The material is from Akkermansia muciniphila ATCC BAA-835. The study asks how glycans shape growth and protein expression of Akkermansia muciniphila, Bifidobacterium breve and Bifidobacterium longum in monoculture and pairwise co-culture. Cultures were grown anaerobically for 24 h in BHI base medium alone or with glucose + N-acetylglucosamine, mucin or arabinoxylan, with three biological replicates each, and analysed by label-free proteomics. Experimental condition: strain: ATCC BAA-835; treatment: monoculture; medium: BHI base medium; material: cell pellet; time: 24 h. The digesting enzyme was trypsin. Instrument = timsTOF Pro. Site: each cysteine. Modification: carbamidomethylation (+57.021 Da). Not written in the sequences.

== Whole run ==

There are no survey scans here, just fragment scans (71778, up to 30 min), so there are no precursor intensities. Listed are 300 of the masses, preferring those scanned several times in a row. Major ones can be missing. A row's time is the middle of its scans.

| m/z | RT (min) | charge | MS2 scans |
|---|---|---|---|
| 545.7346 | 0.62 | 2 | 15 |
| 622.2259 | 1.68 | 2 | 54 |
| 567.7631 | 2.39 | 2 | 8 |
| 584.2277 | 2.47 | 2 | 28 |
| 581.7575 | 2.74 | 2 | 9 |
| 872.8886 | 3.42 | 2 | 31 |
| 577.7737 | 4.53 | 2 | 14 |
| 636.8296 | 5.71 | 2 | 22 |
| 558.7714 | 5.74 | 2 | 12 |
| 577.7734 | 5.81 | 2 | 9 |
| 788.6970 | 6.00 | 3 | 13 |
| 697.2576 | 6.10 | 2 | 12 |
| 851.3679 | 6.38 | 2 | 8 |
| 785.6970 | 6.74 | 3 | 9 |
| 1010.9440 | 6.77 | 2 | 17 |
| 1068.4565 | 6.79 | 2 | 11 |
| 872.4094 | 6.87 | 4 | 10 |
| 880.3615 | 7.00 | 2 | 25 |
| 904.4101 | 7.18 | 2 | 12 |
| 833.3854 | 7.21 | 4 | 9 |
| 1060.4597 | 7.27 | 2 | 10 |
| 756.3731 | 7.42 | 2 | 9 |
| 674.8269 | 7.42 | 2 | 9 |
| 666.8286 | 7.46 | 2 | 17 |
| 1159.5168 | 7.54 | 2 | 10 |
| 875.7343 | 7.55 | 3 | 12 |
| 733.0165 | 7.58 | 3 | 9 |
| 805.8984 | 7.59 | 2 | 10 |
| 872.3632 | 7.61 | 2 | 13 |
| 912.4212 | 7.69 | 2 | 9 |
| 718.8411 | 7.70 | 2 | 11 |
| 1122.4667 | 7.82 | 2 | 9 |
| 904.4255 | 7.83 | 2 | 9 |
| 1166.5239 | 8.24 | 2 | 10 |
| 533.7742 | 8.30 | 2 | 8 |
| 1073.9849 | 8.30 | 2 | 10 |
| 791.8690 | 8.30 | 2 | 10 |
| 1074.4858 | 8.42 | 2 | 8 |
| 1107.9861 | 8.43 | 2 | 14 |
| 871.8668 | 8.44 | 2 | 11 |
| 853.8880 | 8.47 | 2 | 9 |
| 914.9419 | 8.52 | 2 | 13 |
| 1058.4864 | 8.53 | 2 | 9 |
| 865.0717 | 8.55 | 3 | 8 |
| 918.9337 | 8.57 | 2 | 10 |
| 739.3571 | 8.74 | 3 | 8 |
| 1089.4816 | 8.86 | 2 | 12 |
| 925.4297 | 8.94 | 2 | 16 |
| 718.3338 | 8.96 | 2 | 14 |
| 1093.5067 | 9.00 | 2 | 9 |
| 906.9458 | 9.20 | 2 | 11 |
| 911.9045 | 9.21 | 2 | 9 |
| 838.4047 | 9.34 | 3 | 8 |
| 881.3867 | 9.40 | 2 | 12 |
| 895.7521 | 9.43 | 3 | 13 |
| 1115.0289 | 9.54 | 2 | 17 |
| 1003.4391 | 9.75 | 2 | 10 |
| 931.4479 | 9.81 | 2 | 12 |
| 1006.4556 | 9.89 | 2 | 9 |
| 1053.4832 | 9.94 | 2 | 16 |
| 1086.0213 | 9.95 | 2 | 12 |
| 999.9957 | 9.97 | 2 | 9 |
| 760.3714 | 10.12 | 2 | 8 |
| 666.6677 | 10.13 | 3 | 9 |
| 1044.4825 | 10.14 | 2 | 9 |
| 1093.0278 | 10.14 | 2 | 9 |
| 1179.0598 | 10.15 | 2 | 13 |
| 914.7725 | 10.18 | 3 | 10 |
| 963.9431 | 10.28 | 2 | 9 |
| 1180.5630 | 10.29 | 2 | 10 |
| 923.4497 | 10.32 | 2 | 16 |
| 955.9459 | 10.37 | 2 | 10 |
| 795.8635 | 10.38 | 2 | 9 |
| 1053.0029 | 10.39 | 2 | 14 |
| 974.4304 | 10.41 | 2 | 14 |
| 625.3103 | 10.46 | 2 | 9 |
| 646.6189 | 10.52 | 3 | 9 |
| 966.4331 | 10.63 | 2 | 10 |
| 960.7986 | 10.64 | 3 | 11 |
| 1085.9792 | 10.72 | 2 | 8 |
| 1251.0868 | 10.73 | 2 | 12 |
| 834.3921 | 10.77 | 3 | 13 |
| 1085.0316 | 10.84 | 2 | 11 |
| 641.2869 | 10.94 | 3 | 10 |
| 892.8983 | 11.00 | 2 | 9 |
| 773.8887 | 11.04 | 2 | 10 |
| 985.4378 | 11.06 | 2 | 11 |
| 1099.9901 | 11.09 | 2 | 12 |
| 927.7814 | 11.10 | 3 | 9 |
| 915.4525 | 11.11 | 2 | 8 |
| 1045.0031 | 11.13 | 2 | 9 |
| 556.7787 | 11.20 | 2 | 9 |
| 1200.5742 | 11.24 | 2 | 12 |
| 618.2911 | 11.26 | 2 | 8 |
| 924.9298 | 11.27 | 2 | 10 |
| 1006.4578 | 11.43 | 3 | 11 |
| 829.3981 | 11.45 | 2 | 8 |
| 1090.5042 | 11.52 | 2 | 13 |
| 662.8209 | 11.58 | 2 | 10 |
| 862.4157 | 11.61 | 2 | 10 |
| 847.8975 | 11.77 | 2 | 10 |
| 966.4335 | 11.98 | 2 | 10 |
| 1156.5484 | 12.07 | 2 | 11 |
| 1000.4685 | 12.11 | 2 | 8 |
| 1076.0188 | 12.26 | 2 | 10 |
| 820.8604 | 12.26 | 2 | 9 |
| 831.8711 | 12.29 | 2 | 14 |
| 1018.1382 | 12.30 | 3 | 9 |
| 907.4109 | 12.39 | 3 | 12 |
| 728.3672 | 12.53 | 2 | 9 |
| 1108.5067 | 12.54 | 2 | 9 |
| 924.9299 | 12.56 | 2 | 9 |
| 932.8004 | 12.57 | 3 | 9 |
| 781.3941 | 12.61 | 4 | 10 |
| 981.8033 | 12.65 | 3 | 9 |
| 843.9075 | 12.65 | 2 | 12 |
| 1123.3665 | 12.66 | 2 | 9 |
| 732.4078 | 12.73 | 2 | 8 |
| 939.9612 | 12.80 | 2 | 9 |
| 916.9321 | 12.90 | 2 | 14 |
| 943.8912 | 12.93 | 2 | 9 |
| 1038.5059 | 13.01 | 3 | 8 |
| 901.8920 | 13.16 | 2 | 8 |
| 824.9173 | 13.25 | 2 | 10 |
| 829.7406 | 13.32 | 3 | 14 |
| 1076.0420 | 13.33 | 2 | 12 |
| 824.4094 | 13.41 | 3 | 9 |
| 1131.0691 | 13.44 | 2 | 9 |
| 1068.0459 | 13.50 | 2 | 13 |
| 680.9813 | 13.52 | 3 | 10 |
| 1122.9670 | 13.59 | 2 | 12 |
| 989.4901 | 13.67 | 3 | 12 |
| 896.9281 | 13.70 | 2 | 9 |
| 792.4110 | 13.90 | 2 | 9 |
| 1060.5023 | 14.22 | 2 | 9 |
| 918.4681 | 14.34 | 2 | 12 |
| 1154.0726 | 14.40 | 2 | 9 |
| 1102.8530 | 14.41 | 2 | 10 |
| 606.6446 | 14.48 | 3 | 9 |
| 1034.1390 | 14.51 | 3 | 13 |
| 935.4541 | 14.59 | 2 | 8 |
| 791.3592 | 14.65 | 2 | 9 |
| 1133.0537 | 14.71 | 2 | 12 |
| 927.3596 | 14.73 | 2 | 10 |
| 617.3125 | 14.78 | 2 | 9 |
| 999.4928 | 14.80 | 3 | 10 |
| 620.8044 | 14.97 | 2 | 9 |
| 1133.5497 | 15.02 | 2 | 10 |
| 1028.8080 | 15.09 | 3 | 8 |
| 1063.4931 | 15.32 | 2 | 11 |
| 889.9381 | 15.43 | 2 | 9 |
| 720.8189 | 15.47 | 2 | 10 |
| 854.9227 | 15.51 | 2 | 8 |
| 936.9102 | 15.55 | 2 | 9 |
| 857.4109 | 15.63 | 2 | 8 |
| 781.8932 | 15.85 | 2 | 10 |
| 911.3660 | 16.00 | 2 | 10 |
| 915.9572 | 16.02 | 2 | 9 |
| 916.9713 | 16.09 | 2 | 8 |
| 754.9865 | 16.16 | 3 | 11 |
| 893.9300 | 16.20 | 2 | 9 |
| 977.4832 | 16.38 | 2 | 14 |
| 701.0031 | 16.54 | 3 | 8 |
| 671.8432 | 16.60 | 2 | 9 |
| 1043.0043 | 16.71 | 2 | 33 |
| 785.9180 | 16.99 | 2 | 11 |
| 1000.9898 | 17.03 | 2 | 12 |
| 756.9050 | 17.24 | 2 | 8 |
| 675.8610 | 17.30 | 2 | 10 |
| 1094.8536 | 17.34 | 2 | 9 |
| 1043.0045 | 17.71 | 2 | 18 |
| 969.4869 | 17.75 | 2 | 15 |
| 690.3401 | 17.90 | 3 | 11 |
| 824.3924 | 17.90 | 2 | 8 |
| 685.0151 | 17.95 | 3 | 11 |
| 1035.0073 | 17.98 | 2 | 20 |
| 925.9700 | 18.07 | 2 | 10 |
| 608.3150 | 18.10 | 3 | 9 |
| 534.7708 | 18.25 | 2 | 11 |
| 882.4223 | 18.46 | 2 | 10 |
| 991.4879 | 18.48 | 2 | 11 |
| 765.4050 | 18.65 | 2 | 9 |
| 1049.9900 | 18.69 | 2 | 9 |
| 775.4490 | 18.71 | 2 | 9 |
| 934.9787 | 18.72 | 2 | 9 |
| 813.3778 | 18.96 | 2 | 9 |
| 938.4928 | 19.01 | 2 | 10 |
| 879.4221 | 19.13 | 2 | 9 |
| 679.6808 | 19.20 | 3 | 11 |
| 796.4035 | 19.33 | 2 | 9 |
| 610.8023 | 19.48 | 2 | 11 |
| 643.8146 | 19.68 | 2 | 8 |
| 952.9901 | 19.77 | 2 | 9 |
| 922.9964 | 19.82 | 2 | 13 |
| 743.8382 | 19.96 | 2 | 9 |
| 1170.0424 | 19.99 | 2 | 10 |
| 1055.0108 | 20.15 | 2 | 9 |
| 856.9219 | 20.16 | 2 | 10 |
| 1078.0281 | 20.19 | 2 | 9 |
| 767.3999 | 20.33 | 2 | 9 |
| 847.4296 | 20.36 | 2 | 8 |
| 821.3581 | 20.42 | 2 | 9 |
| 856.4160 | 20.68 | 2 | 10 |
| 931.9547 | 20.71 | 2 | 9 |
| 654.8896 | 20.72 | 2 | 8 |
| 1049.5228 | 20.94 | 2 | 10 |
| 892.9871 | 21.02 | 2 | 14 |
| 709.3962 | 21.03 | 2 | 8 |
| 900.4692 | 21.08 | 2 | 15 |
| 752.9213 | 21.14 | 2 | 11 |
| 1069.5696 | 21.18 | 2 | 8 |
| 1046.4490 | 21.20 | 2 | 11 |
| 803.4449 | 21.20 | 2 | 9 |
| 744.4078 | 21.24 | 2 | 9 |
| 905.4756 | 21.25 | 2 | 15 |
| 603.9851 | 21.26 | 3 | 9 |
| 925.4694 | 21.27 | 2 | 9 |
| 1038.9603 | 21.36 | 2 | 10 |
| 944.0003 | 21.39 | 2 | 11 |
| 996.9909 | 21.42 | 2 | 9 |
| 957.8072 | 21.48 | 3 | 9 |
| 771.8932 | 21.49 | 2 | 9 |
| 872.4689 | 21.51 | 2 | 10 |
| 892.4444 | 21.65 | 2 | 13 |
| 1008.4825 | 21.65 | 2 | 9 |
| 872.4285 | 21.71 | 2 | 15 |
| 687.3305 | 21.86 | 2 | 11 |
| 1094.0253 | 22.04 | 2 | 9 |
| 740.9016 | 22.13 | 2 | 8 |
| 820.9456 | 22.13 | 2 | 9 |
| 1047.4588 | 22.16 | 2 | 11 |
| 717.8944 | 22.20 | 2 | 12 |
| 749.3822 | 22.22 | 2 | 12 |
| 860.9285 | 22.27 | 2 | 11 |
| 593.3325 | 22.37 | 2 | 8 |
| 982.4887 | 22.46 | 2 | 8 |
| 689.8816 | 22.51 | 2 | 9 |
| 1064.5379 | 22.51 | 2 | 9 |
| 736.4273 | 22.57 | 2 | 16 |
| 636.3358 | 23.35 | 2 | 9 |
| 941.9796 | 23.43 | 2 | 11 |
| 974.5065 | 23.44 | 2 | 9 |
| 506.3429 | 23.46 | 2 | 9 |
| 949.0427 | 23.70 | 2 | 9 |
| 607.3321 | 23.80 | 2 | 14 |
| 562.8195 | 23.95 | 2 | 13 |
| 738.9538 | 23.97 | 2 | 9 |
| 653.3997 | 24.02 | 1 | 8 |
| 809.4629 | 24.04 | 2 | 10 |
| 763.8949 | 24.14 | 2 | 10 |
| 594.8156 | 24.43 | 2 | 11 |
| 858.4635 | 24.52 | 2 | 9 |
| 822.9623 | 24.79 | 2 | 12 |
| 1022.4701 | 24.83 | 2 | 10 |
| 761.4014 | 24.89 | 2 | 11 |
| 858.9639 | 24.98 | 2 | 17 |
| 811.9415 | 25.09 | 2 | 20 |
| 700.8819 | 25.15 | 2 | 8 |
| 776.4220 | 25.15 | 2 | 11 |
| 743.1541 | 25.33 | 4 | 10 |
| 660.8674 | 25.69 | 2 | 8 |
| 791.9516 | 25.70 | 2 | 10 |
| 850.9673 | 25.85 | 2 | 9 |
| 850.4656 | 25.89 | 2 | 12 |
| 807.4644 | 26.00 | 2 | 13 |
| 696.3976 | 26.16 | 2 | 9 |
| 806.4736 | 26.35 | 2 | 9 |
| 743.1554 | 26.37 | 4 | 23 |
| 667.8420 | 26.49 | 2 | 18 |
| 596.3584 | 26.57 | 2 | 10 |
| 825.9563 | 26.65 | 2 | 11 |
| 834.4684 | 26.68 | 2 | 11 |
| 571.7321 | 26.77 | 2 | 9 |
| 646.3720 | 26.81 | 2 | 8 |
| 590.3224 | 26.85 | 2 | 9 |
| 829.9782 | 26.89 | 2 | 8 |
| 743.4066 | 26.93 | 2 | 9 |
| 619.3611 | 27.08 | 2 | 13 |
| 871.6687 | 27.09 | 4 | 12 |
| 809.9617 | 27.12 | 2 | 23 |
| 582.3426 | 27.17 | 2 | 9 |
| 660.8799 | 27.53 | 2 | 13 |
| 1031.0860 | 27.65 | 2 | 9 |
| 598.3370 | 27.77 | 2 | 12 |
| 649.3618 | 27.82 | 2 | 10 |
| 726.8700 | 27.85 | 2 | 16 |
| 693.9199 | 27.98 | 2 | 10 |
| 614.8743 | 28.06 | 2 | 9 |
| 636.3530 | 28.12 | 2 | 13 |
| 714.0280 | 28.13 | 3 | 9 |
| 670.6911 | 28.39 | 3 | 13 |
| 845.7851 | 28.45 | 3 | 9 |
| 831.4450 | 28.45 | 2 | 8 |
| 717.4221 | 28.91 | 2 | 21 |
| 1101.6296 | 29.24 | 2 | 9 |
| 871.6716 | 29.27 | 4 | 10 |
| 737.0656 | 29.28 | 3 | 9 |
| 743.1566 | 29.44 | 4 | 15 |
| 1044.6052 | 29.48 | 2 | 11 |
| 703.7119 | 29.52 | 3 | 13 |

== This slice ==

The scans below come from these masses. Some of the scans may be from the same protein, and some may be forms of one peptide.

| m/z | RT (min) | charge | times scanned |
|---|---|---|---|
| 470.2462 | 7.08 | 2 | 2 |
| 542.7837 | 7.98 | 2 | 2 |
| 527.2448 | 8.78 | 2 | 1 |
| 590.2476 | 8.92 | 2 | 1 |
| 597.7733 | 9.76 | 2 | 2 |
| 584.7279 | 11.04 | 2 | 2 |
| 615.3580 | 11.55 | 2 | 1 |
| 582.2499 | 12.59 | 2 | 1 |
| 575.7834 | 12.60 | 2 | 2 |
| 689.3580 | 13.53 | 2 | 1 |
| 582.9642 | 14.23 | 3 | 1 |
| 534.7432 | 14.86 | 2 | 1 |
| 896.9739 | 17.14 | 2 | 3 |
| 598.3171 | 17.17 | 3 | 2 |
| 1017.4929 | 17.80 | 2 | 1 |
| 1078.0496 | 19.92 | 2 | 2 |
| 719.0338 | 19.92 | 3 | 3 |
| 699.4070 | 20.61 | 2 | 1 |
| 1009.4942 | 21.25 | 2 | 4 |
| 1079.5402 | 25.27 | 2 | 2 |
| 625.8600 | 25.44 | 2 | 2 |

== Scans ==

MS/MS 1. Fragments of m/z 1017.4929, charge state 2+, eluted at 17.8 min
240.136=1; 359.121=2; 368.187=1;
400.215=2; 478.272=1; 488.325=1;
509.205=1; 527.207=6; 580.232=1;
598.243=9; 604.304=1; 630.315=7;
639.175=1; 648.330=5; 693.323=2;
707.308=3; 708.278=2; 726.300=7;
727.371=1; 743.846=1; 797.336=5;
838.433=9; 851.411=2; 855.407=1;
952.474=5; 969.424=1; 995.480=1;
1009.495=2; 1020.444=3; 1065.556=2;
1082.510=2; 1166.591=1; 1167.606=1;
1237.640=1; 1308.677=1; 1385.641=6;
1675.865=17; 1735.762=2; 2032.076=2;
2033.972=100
Assignments:
- 2033.972: p
- 1675.865: y16
- 598.243: b7
- 838.433: y16^2
- 726.300: b8
- 527.207: b6
- 952.474: y8
- 797.336: b9
- 1065.556: y9
- 1082.510: b12
- 359.121: b4
- 969.424: b11
- 1237.640: y11
- 1166.591: y10
- 580.232: b7-H2O
- 1308.677: y12
Assignment: DGADPAAQAATLTTM(+15.99)DTVLR (strong)
Source protein: Valine--tRNA ligase (valS, B2UMS7)

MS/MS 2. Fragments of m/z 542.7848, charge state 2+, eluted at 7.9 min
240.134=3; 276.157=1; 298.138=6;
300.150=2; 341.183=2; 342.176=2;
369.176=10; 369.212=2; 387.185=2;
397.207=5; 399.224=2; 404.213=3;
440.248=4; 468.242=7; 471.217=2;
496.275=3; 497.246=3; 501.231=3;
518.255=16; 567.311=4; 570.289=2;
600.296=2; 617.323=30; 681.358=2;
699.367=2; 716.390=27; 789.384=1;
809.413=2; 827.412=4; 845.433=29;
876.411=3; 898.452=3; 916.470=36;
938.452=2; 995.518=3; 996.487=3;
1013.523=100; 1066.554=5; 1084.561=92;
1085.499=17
Assignments:
- 1013.523: y9
- 1084.561: p
- 916.470: y8
- 617.323: y5
- 845.433: y7
- 716.390: y6
- 518.255: y4
- 369.176: b4
- 468.242: b5
- 298.138: internal PAE
- 397.207: internal PAEV
- 567.311: b6
- 440.248: a5
- 240.134: b3
- 898.452: y8-H2O
- 501.231: y4-NH3
- 404.213: y3
- 996.487: y9-NH3
- 496.275: internal PAEVV
- 995.518: y9-H2O
- 342.176: internal VNQ
- 681.358: b7
- 341.183: a4
- 387.185: y3-NH3
- 938.452: b9
- 399.224: internal AEVV
- 600.296: y5-NH3
- 471.217: internal VNQE
- 699.367: y6-NH3
- 809.413: b8
- 276.157: y2
Assignment: APAEVVNQEK (very strong)
Source protein: Valine--tRNA ligase (valS, B2UMS7)

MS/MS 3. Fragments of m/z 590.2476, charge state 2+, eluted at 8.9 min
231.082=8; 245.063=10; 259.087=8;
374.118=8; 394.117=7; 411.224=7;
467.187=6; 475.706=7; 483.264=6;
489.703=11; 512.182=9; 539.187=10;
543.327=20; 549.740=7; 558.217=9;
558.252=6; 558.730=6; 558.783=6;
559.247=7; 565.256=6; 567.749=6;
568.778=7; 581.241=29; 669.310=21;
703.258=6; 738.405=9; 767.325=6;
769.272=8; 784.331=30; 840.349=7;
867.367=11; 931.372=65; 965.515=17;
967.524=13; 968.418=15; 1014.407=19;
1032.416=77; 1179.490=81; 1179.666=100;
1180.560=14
Assignments:
- 1179.490: p
- 1032.416: y8
- 931.372: y7
- 784.331: y6
- 581.241: p-H2O^2
- 669.310: y5
- 1014.407: y8-H2O
- 968.418: y8-CH4SO
- 769.272: b6
- 374.118: internal DEE
- 411.224: y3
- 558.252: p-CH4SO^2
Assignment: FTM(+15.99)DEEYTK (very strong)
Source protein: Valine--tRNA ligase (valS, B2UMS7)

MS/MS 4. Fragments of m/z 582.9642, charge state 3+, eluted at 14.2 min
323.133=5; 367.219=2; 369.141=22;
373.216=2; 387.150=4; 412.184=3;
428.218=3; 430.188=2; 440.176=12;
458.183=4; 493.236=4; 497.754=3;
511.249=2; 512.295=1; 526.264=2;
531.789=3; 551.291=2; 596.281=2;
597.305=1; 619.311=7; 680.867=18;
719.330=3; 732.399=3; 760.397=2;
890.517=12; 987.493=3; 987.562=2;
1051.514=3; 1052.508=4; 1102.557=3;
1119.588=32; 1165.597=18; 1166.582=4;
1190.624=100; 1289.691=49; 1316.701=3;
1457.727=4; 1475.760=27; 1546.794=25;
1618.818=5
Assignments:
- 1190.624: y11
- 1289.691: y12
- 1119.588: y10
- 1475.760: y14
- 1546.794: y15
- 369.141: b4-H2O
- 680.867: y13^2
- 440.176: b5-H2O
- 890.517: y7
- 458.183: b5
- 387.150: b4
- 531.789: y9^2
- 1102.557: y10-NH3
- 373.216: y3
- 551.291: y10-H2O^2
- 512.295: y4-NH3
Assignment: EAADAVAGGDITFRPTR (very strong)
Source protein: Valine--tRNA ligase (valS, B2UMS7)

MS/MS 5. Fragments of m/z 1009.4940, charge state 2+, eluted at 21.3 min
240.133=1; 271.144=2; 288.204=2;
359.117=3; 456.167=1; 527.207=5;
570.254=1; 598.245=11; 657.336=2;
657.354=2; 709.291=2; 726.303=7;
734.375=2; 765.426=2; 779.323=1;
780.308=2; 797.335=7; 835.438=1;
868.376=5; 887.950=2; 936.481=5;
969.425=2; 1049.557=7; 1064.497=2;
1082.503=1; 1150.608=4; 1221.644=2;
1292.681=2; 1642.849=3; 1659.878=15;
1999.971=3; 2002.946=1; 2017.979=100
Relative to scan 1, this peptide measures about 16.00 Da lighter. Shared peaks include that scan's b4, b6, b7, b8, b9, b11 and b12. Moved by the same mass: that scan's y8 to 936.481, y9 to 1049.557, y10 to 1150.608, y11 to 1221.644, y12 to 1292.681.
Assignments:
- 2017.979: p
- 1659.878: y16
- 598.245: b7
- 726.303: b8
- 797.335: b9
- 1049.557: y9
- 868.376: b10
- 936.481: y8
- 527.207: b6
- 1150.608: y10
- 359.117: b4
- 1642.849: y16-NH3
- 1221.644: y11
- 288.204: y2
- 734.375: y6
- 1064.497: b12-H2O
- 887.950: y17^2
- 969.425: b11
- 1292.681: y12
- 780.308: b9-NH3
- 1082.503: b12
- 240.133: internal PAA
- 835.438: y7
- 456.167: b5
- 779.323: b9-H2O
Assignment: DGADPAAQAATLTTMDTVLR (very strong)
Source protein: Valine--tRNA ligase (valS, B2UMS7)

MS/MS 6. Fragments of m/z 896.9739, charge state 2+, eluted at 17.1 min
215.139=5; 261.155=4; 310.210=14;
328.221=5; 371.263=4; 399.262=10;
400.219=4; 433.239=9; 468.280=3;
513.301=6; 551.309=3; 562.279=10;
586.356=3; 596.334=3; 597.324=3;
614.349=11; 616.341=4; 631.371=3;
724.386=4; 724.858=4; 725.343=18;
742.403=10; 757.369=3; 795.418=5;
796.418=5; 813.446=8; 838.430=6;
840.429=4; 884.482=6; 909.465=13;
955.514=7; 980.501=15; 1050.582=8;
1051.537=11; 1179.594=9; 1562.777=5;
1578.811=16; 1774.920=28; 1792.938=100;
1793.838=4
Assignments:
- 1792.938: p
- 725.343: y6
- 1578.811: y15
- 980.501: y9
- 310.210: b3-H2O
- 909.465: y8
- 1051.537: y10
- 614.349: b6
- 562.279: y5
- 399.262: b4
- 742.403: b7
- 1179.594: y11
- 433.239: y4
- 813.446: b8
- 1050.582: b11-H2O
- 955.514: b10
- 513.301: b5
- 838.430: y7
- 884.482: b9
- 796.418: b8-NH3
- 328.221: b3
- 215.139: b2
- 724.386: b7-H2O
- 840.429: y16^2
- 400.219: internal TLAN
- 724.858: y14-NH3^2
- 261.155: y2
- 371.263: a4
- 596.334: b6-H2O
- 586.356: a6
- 597.324: b6-NH3
Assignment: ITLANTQAAALYETANK (very strong)
Source protein: Valine--tRNA ligase (valS, B2UMS7)

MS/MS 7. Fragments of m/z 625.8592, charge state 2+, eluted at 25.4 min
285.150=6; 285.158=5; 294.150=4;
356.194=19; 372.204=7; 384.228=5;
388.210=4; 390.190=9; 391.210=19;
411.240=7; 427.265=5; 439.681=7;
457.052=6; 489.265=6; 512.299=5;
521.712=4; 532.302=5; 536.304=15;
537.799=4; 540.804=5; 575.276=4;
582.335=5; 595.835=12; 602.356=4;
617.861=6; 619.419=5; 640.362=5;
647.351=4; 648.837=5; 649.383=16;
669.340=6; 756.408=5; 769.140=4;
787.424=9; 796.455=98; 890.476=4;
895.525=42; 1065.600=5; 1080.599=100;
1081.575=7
Assignments:
- 1080.599: y9
- 796.455: y6
- 895.525: y7
- 356.194: b4
- 649.383: y5
- 536.304: y4
- 489.265: internal VFIE
- 512.299: y8^2
- 540.804: y9^2
Assignment: AVGQVFIELFK (very strong)
Source protein: Valine--tRNA ligase (valS, B2UMS7)

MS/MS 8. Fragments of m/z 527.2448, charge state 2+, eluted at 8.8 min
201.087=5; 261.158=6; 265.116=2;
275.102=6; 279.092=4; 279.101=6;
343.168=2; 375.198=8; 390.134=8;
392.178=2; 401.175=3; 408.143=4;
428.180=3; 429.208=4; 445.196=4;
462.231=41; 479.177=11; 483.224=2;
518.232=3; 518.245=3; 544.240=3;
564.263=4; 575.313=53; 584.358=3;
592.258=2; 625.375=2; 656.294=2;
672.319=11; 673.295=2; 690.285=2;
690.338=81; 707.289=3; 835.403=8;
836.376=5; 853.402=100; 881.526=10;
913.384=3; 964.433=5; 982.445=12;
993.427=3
Assignments:
- 853.402: y7
- 690.338: y6
- 575.313: y5
- 462.231: y4
- 982.445: y8
- 479.177: b4
- 835.403: y7-H2O
- 375.198: y3
- 261.158: y2
- 836.376: y7-NH3
- 964.433: y8-H2O
- 201.087: b2
- 429.208: internal LSNN
- 564.263: a5
- 518.245: p-H2O^2
- 392.178: internal YDL
- 592.258: b5
Assignment: AEYDLSNNK (very strong)
Source protein: Valine--tRNA ligase (valS, B2UMS7)

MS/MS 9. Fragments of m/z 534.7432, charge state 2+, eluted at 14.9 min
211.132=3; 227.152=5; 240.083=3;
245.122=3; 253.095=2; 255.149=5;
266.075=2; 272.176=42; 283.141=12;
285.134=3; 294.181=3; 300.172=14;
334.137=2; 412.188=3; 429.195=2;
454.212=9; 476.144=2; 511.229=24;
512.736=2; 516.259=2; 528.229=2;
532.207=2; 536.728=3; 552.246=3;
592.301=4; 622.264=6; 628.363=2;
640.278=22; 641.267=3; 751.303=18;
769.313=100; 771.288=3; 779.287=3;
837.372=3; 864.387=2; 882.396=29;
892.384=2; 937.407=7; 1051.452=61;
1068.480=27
Assignments:
- 769.313: y6
- 272.176: a2
- 882.396: y7
- 1068.480: p
- 511.229: y4
- 640.278: y5
- 751.303: y6-H2O
- 300.172: b2
- 454.212: y3
- 622.264: y5-H2O
- 294.181: y2
- 476.144: internal EEGC
- 864.387: y7-H2O
- 429.195: internal IEEG
Assignment: WIEEGCFK (very strong)
Source protein: Valine--tRNA ligase (valS, B2UMS7)

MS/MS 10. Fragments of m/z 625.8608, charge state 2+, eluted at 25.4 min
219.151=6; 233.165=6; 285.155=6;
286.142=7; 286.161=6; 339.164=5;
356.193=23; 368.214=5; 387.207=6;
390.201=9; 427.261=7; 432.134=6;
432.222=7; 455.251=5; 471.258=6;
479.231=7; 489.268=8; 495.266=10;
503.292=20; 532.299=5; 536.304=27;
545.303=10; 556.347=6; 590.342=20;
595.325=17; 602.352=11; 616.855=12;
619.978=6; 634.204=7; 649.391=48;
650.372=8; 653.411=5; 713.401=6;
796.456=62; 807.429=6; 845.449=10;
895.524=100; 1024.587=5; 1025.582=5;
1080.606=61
The same precursor as scan 7 and at about the same time. The peaks in common include that scan's b4, y4, y5, y6, y7 and y9.
Assignments:
- 895.524: y7
- 796.456: y6
- 1080.606: y9
- 649.391: y5
- 536.304: y4
- 356.193: b4
- 503.292: y8-H2O^2
- 590.342: y10^2
- 616.855: p-H2O^2
- 390.201: internal FIE
- 489.268: internal VFIE
- 432.222: internal GQVF
- 285.155: internal VGQ
- 339.164: b4-NH3
- 532.299: y9-NH3^2
Assignment: AVGQVFIELFK (very strong)
Source protein: Valine--tRNA ligase (valS, B2UMS7)

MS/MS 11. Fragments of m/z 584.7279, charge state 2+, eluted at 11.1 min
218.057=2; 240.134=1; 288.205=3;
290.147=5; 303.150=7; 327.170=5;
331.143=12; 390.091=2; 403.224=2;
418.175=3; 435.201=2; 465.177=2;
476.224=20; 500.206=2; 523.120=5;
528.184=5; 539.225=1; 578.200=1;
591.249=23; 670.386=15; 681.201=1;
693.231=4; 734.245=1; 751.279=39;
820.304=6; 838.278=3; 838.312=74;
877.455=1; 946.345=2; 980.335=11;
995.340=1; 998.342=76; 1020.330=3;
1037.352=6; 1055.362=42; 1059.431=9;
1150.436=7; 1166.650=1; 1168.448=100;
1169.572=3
Assignments:
- 1168.448: p
- 998.342: y7
- 838.312: y6
- 1055.362: y8
- 751.279: y5
- 591.249: y4
- 476.224: y3
- 331.143: b3
- 980.335: y7-H2O
- 303.150: a3
- 820.304: y6-H2O
- 1037.352: y8-H2O
- 290.147: y2
- 528.184: y8^2
- 693.231: b6
- 418.175: b4
- 218.057: internal GC
- 734.245: y5-NH3
- 578.200: b5
Assignment: LGCSCDWDR (very strong)
Source protein: Valine--tRNA ligase (valS, B2UMS7)

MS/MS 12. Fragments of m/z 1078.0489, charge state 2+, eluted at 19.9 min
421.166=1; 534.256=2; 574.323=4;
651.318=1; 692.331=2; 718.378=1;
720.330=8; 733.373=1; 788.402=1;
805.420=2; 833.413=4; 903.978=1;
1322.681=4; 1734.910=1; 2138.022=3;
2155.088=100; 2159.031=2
Assignments:
- 2155.088: p
- 720.330: b6
- 833.413: b7
- 574.323: y5
- 1322.681: y13
- 805.420: a7
- 534.256: b5
- 692.331: a6
- 421.166: b4
- 718.378: y14^2
- 1734.910: y16
Assignment: GYEALWLPGTDHAGIATQVR (strong)
Source protein: Valine--tRNA ligase (valS, B2UMS7)

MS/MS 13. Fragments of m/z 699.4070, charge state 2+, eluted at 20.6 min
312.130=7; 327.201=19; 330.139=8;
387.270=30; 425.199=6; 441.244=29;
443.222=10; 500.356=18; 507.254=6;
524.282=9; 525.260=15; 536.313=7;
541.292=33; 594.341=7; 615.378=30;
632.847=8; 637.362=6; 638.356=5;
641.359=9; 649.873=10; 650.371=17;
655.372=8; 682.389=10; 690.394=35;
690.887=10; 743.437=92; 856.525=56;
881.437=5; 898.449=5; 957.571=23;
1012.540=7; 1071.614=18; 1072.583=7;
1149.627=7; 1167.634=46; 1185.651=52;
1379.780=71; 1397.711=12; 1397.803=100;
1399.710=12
Assignments:
- 1397.803: p
- 743.437: y6
- 856.525: y7
- 1185.651: y10
- 1167.634: y10-H2O
- 690.394: p-H2O^2
- 615.378: y5
- 387.270: y3
- 441.244: b4
- 957.571: y8
- 327.201: b3
- 1071.614: y9
- 500.356: y4
- 525.260: b5-NH3
- 443.222: internal LNNT
- 690.887: p-NH3^2
- 649.873: y11^2
- 524.282: b5-H2O
- 641.359: y11-NH3^2
- 330.139: internal NNT
- 655.372: b6
- 536.313: y9^2
- 312.130: internal NNT-H2O
- 637.362: b6-H2O
- 881.437: b8-NH3
- 898.449: b8
- 638.356: b6-NH3
Assignment: VLNNTIQDILVR (very strong)
Source protein: Valine--tRNA ligase (valS, B2UMS7)

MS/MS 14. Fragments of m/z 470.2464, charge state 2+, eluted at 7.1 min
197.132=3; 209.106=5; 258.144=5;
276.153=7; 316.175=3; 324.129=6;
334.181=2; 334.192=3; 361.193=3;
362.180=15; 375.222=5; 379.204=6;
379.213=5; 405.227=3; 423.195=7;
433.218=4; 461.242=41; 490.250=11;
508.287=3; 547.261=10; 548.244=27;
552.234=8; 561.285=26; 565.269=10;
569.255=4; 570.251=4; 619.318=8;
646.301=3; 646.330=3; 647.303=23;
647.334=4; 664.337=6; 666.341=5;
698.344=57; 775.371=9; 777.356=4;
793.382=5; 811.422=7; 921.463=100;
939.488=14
Assignments:
- 698.344: y6
- 461.242: p-H2O^2
- 548.244: b5-NH3
- 561.285: y5
- 647.303: b6-NH3
- 362.180: b3-NH3
- 939.488: p
- 490.250: y4
- 565.269: b5
- 547.261: b5-H2O
- 775.371: b7-H2O
- 811.422: y7
- 276.153: y2
- 423.195: internal HADV
- 664.337: b6
- 324.129: internal HAD
- 793.382: b7
- 375.222: y3
- 379.213: b3
- 258.144: y2-H2O
- 433.218: b4-NH3
- 646.330: b6-H2O
- 361.193: b3-H2O
Assignment: QLHADVEK (very strong)
Source protein: Valine--tRNA ligase (valS, B2UMS7)

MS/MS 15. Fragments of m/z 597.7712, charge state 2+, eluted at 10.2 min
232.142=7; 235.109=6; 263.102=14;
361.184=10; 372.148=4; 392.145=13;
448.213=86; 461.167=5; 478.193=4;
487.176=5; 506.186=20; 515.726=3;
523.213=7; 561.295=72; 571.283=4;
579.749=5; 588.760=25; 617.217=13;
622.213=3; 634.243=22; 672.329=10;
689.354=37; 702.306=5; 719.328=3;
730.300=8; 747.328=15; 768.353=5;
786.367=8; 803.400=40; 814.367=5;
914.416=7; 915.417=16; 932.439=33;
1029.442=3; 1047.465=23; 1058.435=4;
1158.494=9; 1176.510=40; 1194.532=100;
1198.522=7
Assignments:
- 1194.532: p
- 448.213: y4
- 561.295: y5
- 803.400: y7
- 689.354: y6
- 932.439: y8
- 588.760: p-H2O^2
- 1047.465: y9
- 634.243: b5
- 506.186: b4
- 915.417: y8-NH3
- 747.328: b6
- 263.102: b2
- 392.145: b3
- 617.217: b5-NH3
- 672.329: y6-NH3
- 361.184: y3
- 786.367: y7-NH3
- 730.300: b6-NH3
- 232.142: y2
- 914.416: y8-H2O
- 235.109: a2
- 487.176: internal DENQ
- 478.193: a4
- 372.148: internal ENQ
- 719.328: a6
- 1029.442: y9-H2O
- 515.726: y9-NH3^2
Assignment: FDENQISEGR (very strong)
Source protein: Valine--tRNA ligase (valS, B2UMS7)

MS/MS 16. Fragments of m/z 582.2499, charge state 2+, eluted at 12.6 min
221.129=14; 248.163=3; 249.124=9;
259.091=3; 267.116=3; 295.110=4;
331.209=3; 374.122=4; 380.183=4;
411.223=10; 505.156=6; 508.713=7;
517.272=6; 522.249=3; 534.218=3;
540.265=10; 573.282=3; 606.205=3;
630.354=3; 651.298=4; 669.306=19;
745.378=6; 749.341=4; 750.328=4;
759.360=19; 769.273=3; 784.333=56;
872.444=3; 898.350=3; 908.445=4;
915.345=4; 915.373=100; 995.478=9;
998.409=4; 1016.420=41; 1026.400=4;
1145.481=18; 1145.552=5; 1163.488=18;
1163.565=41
Against scan 3, this peptide measures about 16.00 Da lighter. Shared peaks include that scan's y3, y5 and y6. Shifted by that mass: that scan's y7 to 915.373, y8 to 1016.420.
Assignments:
- 915.373: y7
- 784.333: y6
- 1016.420: y8
- 669.306: y5
- 1163.488: p
- 221.129: a2
- 540.265: y4
- 411.223: y3
- 249.124: b2
- 508.713: y8^2
- 505.156: internal MDEE
- 998.409: y8-H2O
- 651.298: y5-H2O
- 259.091: internal EE
- 522.249: y4-H2O
- 898.350: y7-NH3
- 248.163: y2
Assignment: FTMDEEYTK (very strong)
Source protein: Valine--tRNA ligase (valS, B2UMS7)

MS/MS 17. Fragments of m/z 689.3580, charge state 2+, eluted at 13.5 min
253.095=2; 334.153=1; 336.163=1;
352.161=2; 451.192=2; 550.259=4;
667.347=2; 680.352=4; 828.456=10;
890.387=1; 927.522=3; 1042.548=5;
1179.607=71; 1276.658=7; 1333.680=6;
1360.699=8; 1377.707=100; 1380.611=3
Assignments:
- 1377.707: p
- 1179.607: y10
- 828.456: y7
- 1276.658: y11
- 1042.548: y9
- 550.259: b5
- 680.352: p-H2O^2
- 927.522: y8
- 352.161: internal HDV
- 451.192: b4
- 336.163: b3
Assignment: TPHDVPQDILSR (very strong)
Source protein: Valine--tRNA ligase (valS, B2UMS7)

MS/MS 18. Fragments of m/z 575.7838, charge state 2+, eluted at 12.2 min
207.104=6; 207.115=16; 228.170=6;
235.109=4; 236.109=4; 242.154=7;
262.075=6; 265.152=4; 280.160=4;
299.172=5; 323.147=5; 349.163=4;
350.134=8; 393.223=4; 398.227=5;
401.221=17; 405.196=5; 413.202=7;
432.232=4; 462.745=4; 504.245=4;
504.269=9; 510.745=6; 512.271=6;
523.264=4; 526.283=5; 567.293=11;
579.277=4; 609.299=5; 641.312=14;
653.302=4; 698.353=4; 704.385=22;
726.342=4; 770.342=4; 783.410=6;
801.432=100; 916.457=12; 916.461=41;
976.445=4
Assignments:
- 801.432: y7
- 916.461: y8
- 704.385: y6
- 401.221: y7^2
- 207.115: a2
- 504.269: y4
- 350.134: b3
- 413.202: internal DPSL
- 783.410: y7-H2O
- 526.283: internal PSLVE
- 405.196: y3
- 235.109: b2
Assignment: AYDPSLVEEK (very strong)
Source protein: Valine--tRNA ligase (valS, B2UMS7)

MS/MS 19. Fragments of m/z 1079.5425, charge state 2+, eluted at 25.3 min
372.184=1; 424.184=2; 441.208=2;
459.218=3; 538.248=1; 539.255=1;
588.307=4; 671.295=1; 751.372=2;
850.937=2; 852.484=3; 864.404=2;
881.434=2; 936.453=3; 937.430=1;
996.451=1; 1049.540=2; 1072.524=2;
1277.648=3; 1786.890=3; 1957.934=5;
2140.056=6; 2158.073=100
Assignments:
- 2158.073: p
- 1957.934: y19
- 588.307: y6
- 1786.890: y17
- 459.218: b5
- 936.453: y9
- 1277.648: y12
- 864.404: b9-NH3
- 751.372: y7
- 1049.540: y10
- 881.434: b9
- 441.208: b5-H2O
- 671.295: b7
- 538.248: internal PDPLD
- 372.184: b4
- 996.451: b10
Assignment: SLGNSPDPLDLIANYGADGLR (very strong)
Source protein: Valine--tRNA ligase (valS, B2UMS7)

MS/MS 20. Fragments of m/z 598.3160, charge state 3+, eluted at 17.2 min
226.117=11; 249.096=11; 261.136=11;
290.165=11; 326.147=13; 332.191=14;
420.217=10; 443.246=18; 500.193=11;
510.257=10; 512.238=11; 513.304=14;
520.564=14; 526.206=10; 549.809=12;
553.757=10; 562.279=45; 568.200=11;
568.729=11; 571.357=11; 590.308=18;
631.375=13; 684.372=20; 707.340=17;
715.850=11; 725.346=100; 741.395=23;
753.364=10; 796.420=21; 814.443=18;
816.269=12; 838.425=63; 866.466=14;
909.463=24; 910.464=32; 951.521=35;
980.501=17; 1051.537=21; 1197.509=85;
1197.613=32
The same neutral mass as scan 6, at another charge and at about the same time. Shared peaks include scan 6's b5, y5, y6, y7, y8, y9 and y10.
Assignments:
- 725.346: y6
- 838.425: y7
- 562.279: y5
- 909.463: y8
- 796.420: b8-NH3
- 1051.537: y10
- 590.308: y11^2
- 980.501: y9
- 707.340: y6-H2O
- 332.191: y3
- 513.304: b5
- 866.466: b9-H2O
Assignment: ITLANTQAAALYETANK (very strong)
Source protein: Valine--tRNA ligase (valS, B2UMS7)

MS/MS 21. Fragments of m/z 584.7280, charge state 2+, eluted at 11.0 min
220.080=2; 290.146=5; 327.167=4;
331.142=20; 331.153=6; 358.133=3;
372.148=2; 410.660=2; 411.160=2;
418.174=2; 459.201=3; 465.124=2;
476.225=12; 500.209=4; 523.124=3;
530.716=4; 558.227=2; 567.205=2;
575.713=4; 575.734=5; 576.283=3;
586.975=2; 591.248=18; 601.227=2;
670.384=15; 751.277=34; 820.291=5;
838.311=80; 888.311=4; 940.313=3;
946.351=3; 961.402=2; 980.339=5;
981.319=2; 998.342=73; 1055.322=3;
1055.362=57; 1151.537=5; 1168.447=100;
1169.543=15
Same precursor as scan 11 and at about the same time. Shared peaks include that scan's b4, y2, y3, y4, y5, y6, y7 and y8.
Assignments:
- 1168.447: p
- 838.311: y6
- 998.342: y7
- 1055.362: y8
- 751.277: y5
- 331.142: b3
- 591.248: y4
- 476.225: y3
- 290.146: y2
- 980.339: y7-H2O
- 523.124: internal CSCD
- 459.201: y3-NH3
- 981.319: y7-NH3
- 418.174: b4
Assignment: LGCSCDWDR (very strong)
Source protein: Valine--tRNA ligase (valS, B2UMS7)

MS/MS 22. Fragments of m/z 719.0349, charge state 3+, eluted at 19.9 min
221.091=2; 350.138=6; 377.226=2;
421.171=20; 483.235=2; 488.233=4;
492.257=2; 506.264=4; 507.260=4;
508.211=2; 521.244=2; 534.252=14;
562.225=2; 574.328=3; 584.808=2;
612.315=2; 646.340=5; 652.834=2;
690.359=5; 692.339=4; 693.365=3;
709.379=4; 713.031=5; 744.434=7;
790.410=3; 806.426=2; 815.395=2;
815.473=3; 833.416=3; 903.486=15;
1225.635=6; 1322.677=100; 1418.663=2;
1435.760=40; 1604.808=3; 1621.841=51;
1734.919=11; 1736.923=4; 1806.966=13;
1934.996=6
Same neutral mass as scan 12, at another charge and at about the same time. Shared peaks include scan 12's b4, b5, b7, y5, y13 and y16.
Assignments:
- 1322.677: y13
- 1621.841: y15
- 1435.760: y14
- 421.171: b4
- 903.486: y17^2
- 534.252: b5
- 1734.919: y16
- 744.434: y7
- 1934.996: y18
- 350.138: b3
- 1225.635: y12
- 713.031: p-H2O^3
- 709.379: y14-H2O^2
- 815.473: y8
- 574.328: y5
- 833.416: b7
- 1604.808: y15-NH3
- 584.808: y11^2
- 652.834: y13-H2O^2
- 508.211: internal PGTDH
- 221.091: b2
Assignment: GYEALWLPGTDHAGIATQVR (very strong)
Source protein: Valine--tRNA ligase (valS, B2UMS7)

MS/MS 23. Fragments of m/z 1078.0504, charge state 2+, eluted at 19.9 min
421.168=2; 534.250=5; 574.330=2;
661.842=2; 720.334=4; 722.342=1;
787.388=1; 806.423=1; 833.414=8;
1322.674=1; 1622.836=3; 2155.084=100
Same precursor as scan 12 and at about the same time. Recurring here: that scan's b4, b5, b6, b7, y5 and y13.
Assignments:
- 2155.084: p
- 833.414: b7
- 534.250: b5
- 720.334: b6
- 661.842: y13^2
- 421.168: b4
- 574.330: y5
- 1322.674: y13
Assignment: GYEALWLPGTDHAGIATQVR (strong)
Source protein: Valine--tRNA ligase (valS, B2UMS7)

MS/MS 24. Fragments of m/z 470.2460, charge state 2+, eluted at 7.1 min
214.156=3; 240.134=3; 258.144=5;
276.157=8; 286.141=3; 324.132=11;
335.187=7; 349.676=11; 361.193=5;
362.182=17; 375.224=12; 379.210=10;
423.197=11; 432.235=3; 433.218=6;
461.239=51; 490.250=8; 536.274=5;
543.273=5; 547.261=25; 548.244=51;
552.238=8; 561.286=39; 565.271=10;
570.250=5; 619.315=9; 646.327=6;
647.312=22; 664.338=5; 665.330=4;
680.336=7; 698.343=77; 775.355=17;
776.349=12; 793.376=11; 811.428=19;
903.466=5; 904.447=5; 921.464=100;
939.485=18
Same precursor as scan 14 and at about the same time. The peaks in common include that scan's b6, b7, y2, y3, y4, y5, y6 and y7.
Assignments:
- 698.343: y6
- 548.244: b5-NH3
- 461.239: p-H2O^2
- 561.286: y5
- 547.261: b5-H2O
- 647.312: b6-NH3
- 811.428: y7
- 939.485: p
- 362.182: b3-NH3
- 375.224: y3
- 776.349: b7-NH3
- 793.376: b7
- 423.197: internal HADV
- 349.676: y6^2
- 324.132: internal HAD
- 379.210: b3
- 565.271: b5
- 490.250: y4
- 276.157: y2
- 680.336: y6-H2O
- 433.218: b4-NH3
- 646.327: b6-H2O
- 664.338: b6
- 543.273: y5-H2O
- 258.144: y2-H2O
- 361.193: b3-H2O
- 214.156: a2
- 432.235: b4-H2O
- 286.141: internal ADV
Assignment: QLHADVEK (very strong)
Source protein: Valine--tRNA ligase (valS, B2UMS7)

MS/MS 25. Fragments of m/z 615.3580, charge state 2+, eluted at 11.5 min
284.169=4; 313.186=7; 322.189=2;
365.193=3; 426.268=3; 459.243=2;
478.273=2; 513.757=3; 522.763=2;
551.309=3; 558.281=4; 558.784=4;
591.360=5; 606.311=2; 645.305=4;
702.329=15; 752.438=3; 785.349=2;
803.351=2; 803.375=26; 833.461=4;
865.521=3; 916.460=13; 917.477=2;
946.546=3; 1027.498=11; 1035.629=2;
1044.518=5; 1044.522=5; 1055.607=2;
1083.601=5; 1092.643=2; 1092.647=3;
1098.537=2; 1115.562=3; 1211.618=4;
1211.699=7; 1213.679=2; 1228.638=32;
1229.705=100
Assignments:
- 1229.705: p
- 1083.601: b10
- 591.360: b6
- 833.461: b8
- 284.169: y2
- 946.546: b9
- 865.521: y7
- 752.438: y6
- 365.193: b4
- 1092.647: y10
- 1035.629: y9
- 478.273: b5
- 1055.607: a10
Assignment: HGGIIINQLHK (strong)
Source protein: Valine--tRNA ligase (valS, B2UMS7)
Likely also present: IAQLTGGEHFR (2+), giving b3 313.186, y2 322.189, b4 426.268, y3 459.243, y5 645.305, y6 702.329, y7 803.375, y8 916.460, y9 1044.518

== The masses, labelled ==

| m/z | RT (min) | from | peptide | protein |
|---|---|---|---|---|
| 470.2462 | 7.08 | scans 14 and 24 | QLHADVEK | valS |
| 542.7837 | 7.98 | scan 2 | APAEVVNQEK | valS |
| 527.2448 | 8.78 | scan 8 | AEYDLSNNK | valS |
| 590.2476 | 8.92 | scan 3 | FTM(+15.99)DEEYTK | valS |
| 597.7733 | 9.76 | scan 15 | FDENQISEGR | valS |
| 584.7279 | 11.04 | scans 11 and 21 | LGCSCDWDR | valS |
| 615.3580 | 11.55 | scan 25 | HGGIIINQLHK | valS |
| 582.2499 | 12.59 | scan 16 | FTMDEEYTK | valS |
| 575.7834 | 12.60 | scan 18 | AYDPSLVEEK | valS |
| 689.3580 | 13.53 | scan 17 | TPHDVPQDILSR | valS |
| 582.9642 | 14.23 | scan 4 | EAADAVAGGDITFRPTR | valS |
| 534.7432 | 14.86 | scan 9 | WIEEGCFK | valS |
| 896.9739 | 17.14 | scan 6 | ITLANTQAAALYETANK | valS |
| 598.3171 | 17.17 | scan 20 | ITLANTQAAALYETANK | valS |
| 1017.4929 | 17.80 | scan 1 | DGADPAAQAATLTTM(+15.99)DTVLR | valS |
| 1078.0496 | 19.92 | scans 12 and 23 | GYEALWLPGTDHAGIATQVR | valS |
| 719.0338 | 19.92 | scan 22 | GYEALWLPGTDHAGIATQVR | valS |
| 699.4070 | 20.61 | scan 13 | VLNNTIQDILVR | valS |
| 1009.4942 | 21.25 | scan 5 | DGADPAAQAATLTTMDTVLR | valS |
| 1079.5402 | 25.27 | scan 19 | SLGNSPDPLDLIANYGADGLR | valS |
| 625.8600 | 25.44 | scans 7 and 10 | AVGQVFIELFK | valS |

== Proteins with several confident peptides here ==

- Scans 1, 2, 3, 4, 5, 6, 7, 8, 9, 10, 11, 12, 13, 14, 15, 16, 17, 18, 19, 20, 21, 22, 23, 24 and 25: 17 peptides of Valine--tRNA ligase (valS, B2UMS7). These scans cover residues 7-16, 21-28, 56-67, 73-92, 124-143, 146-165, 371-387, 537-557, 572-581, 621-628, 664-683, 735-751, 757-765, 773-784 and 860-869 of its 890 residues.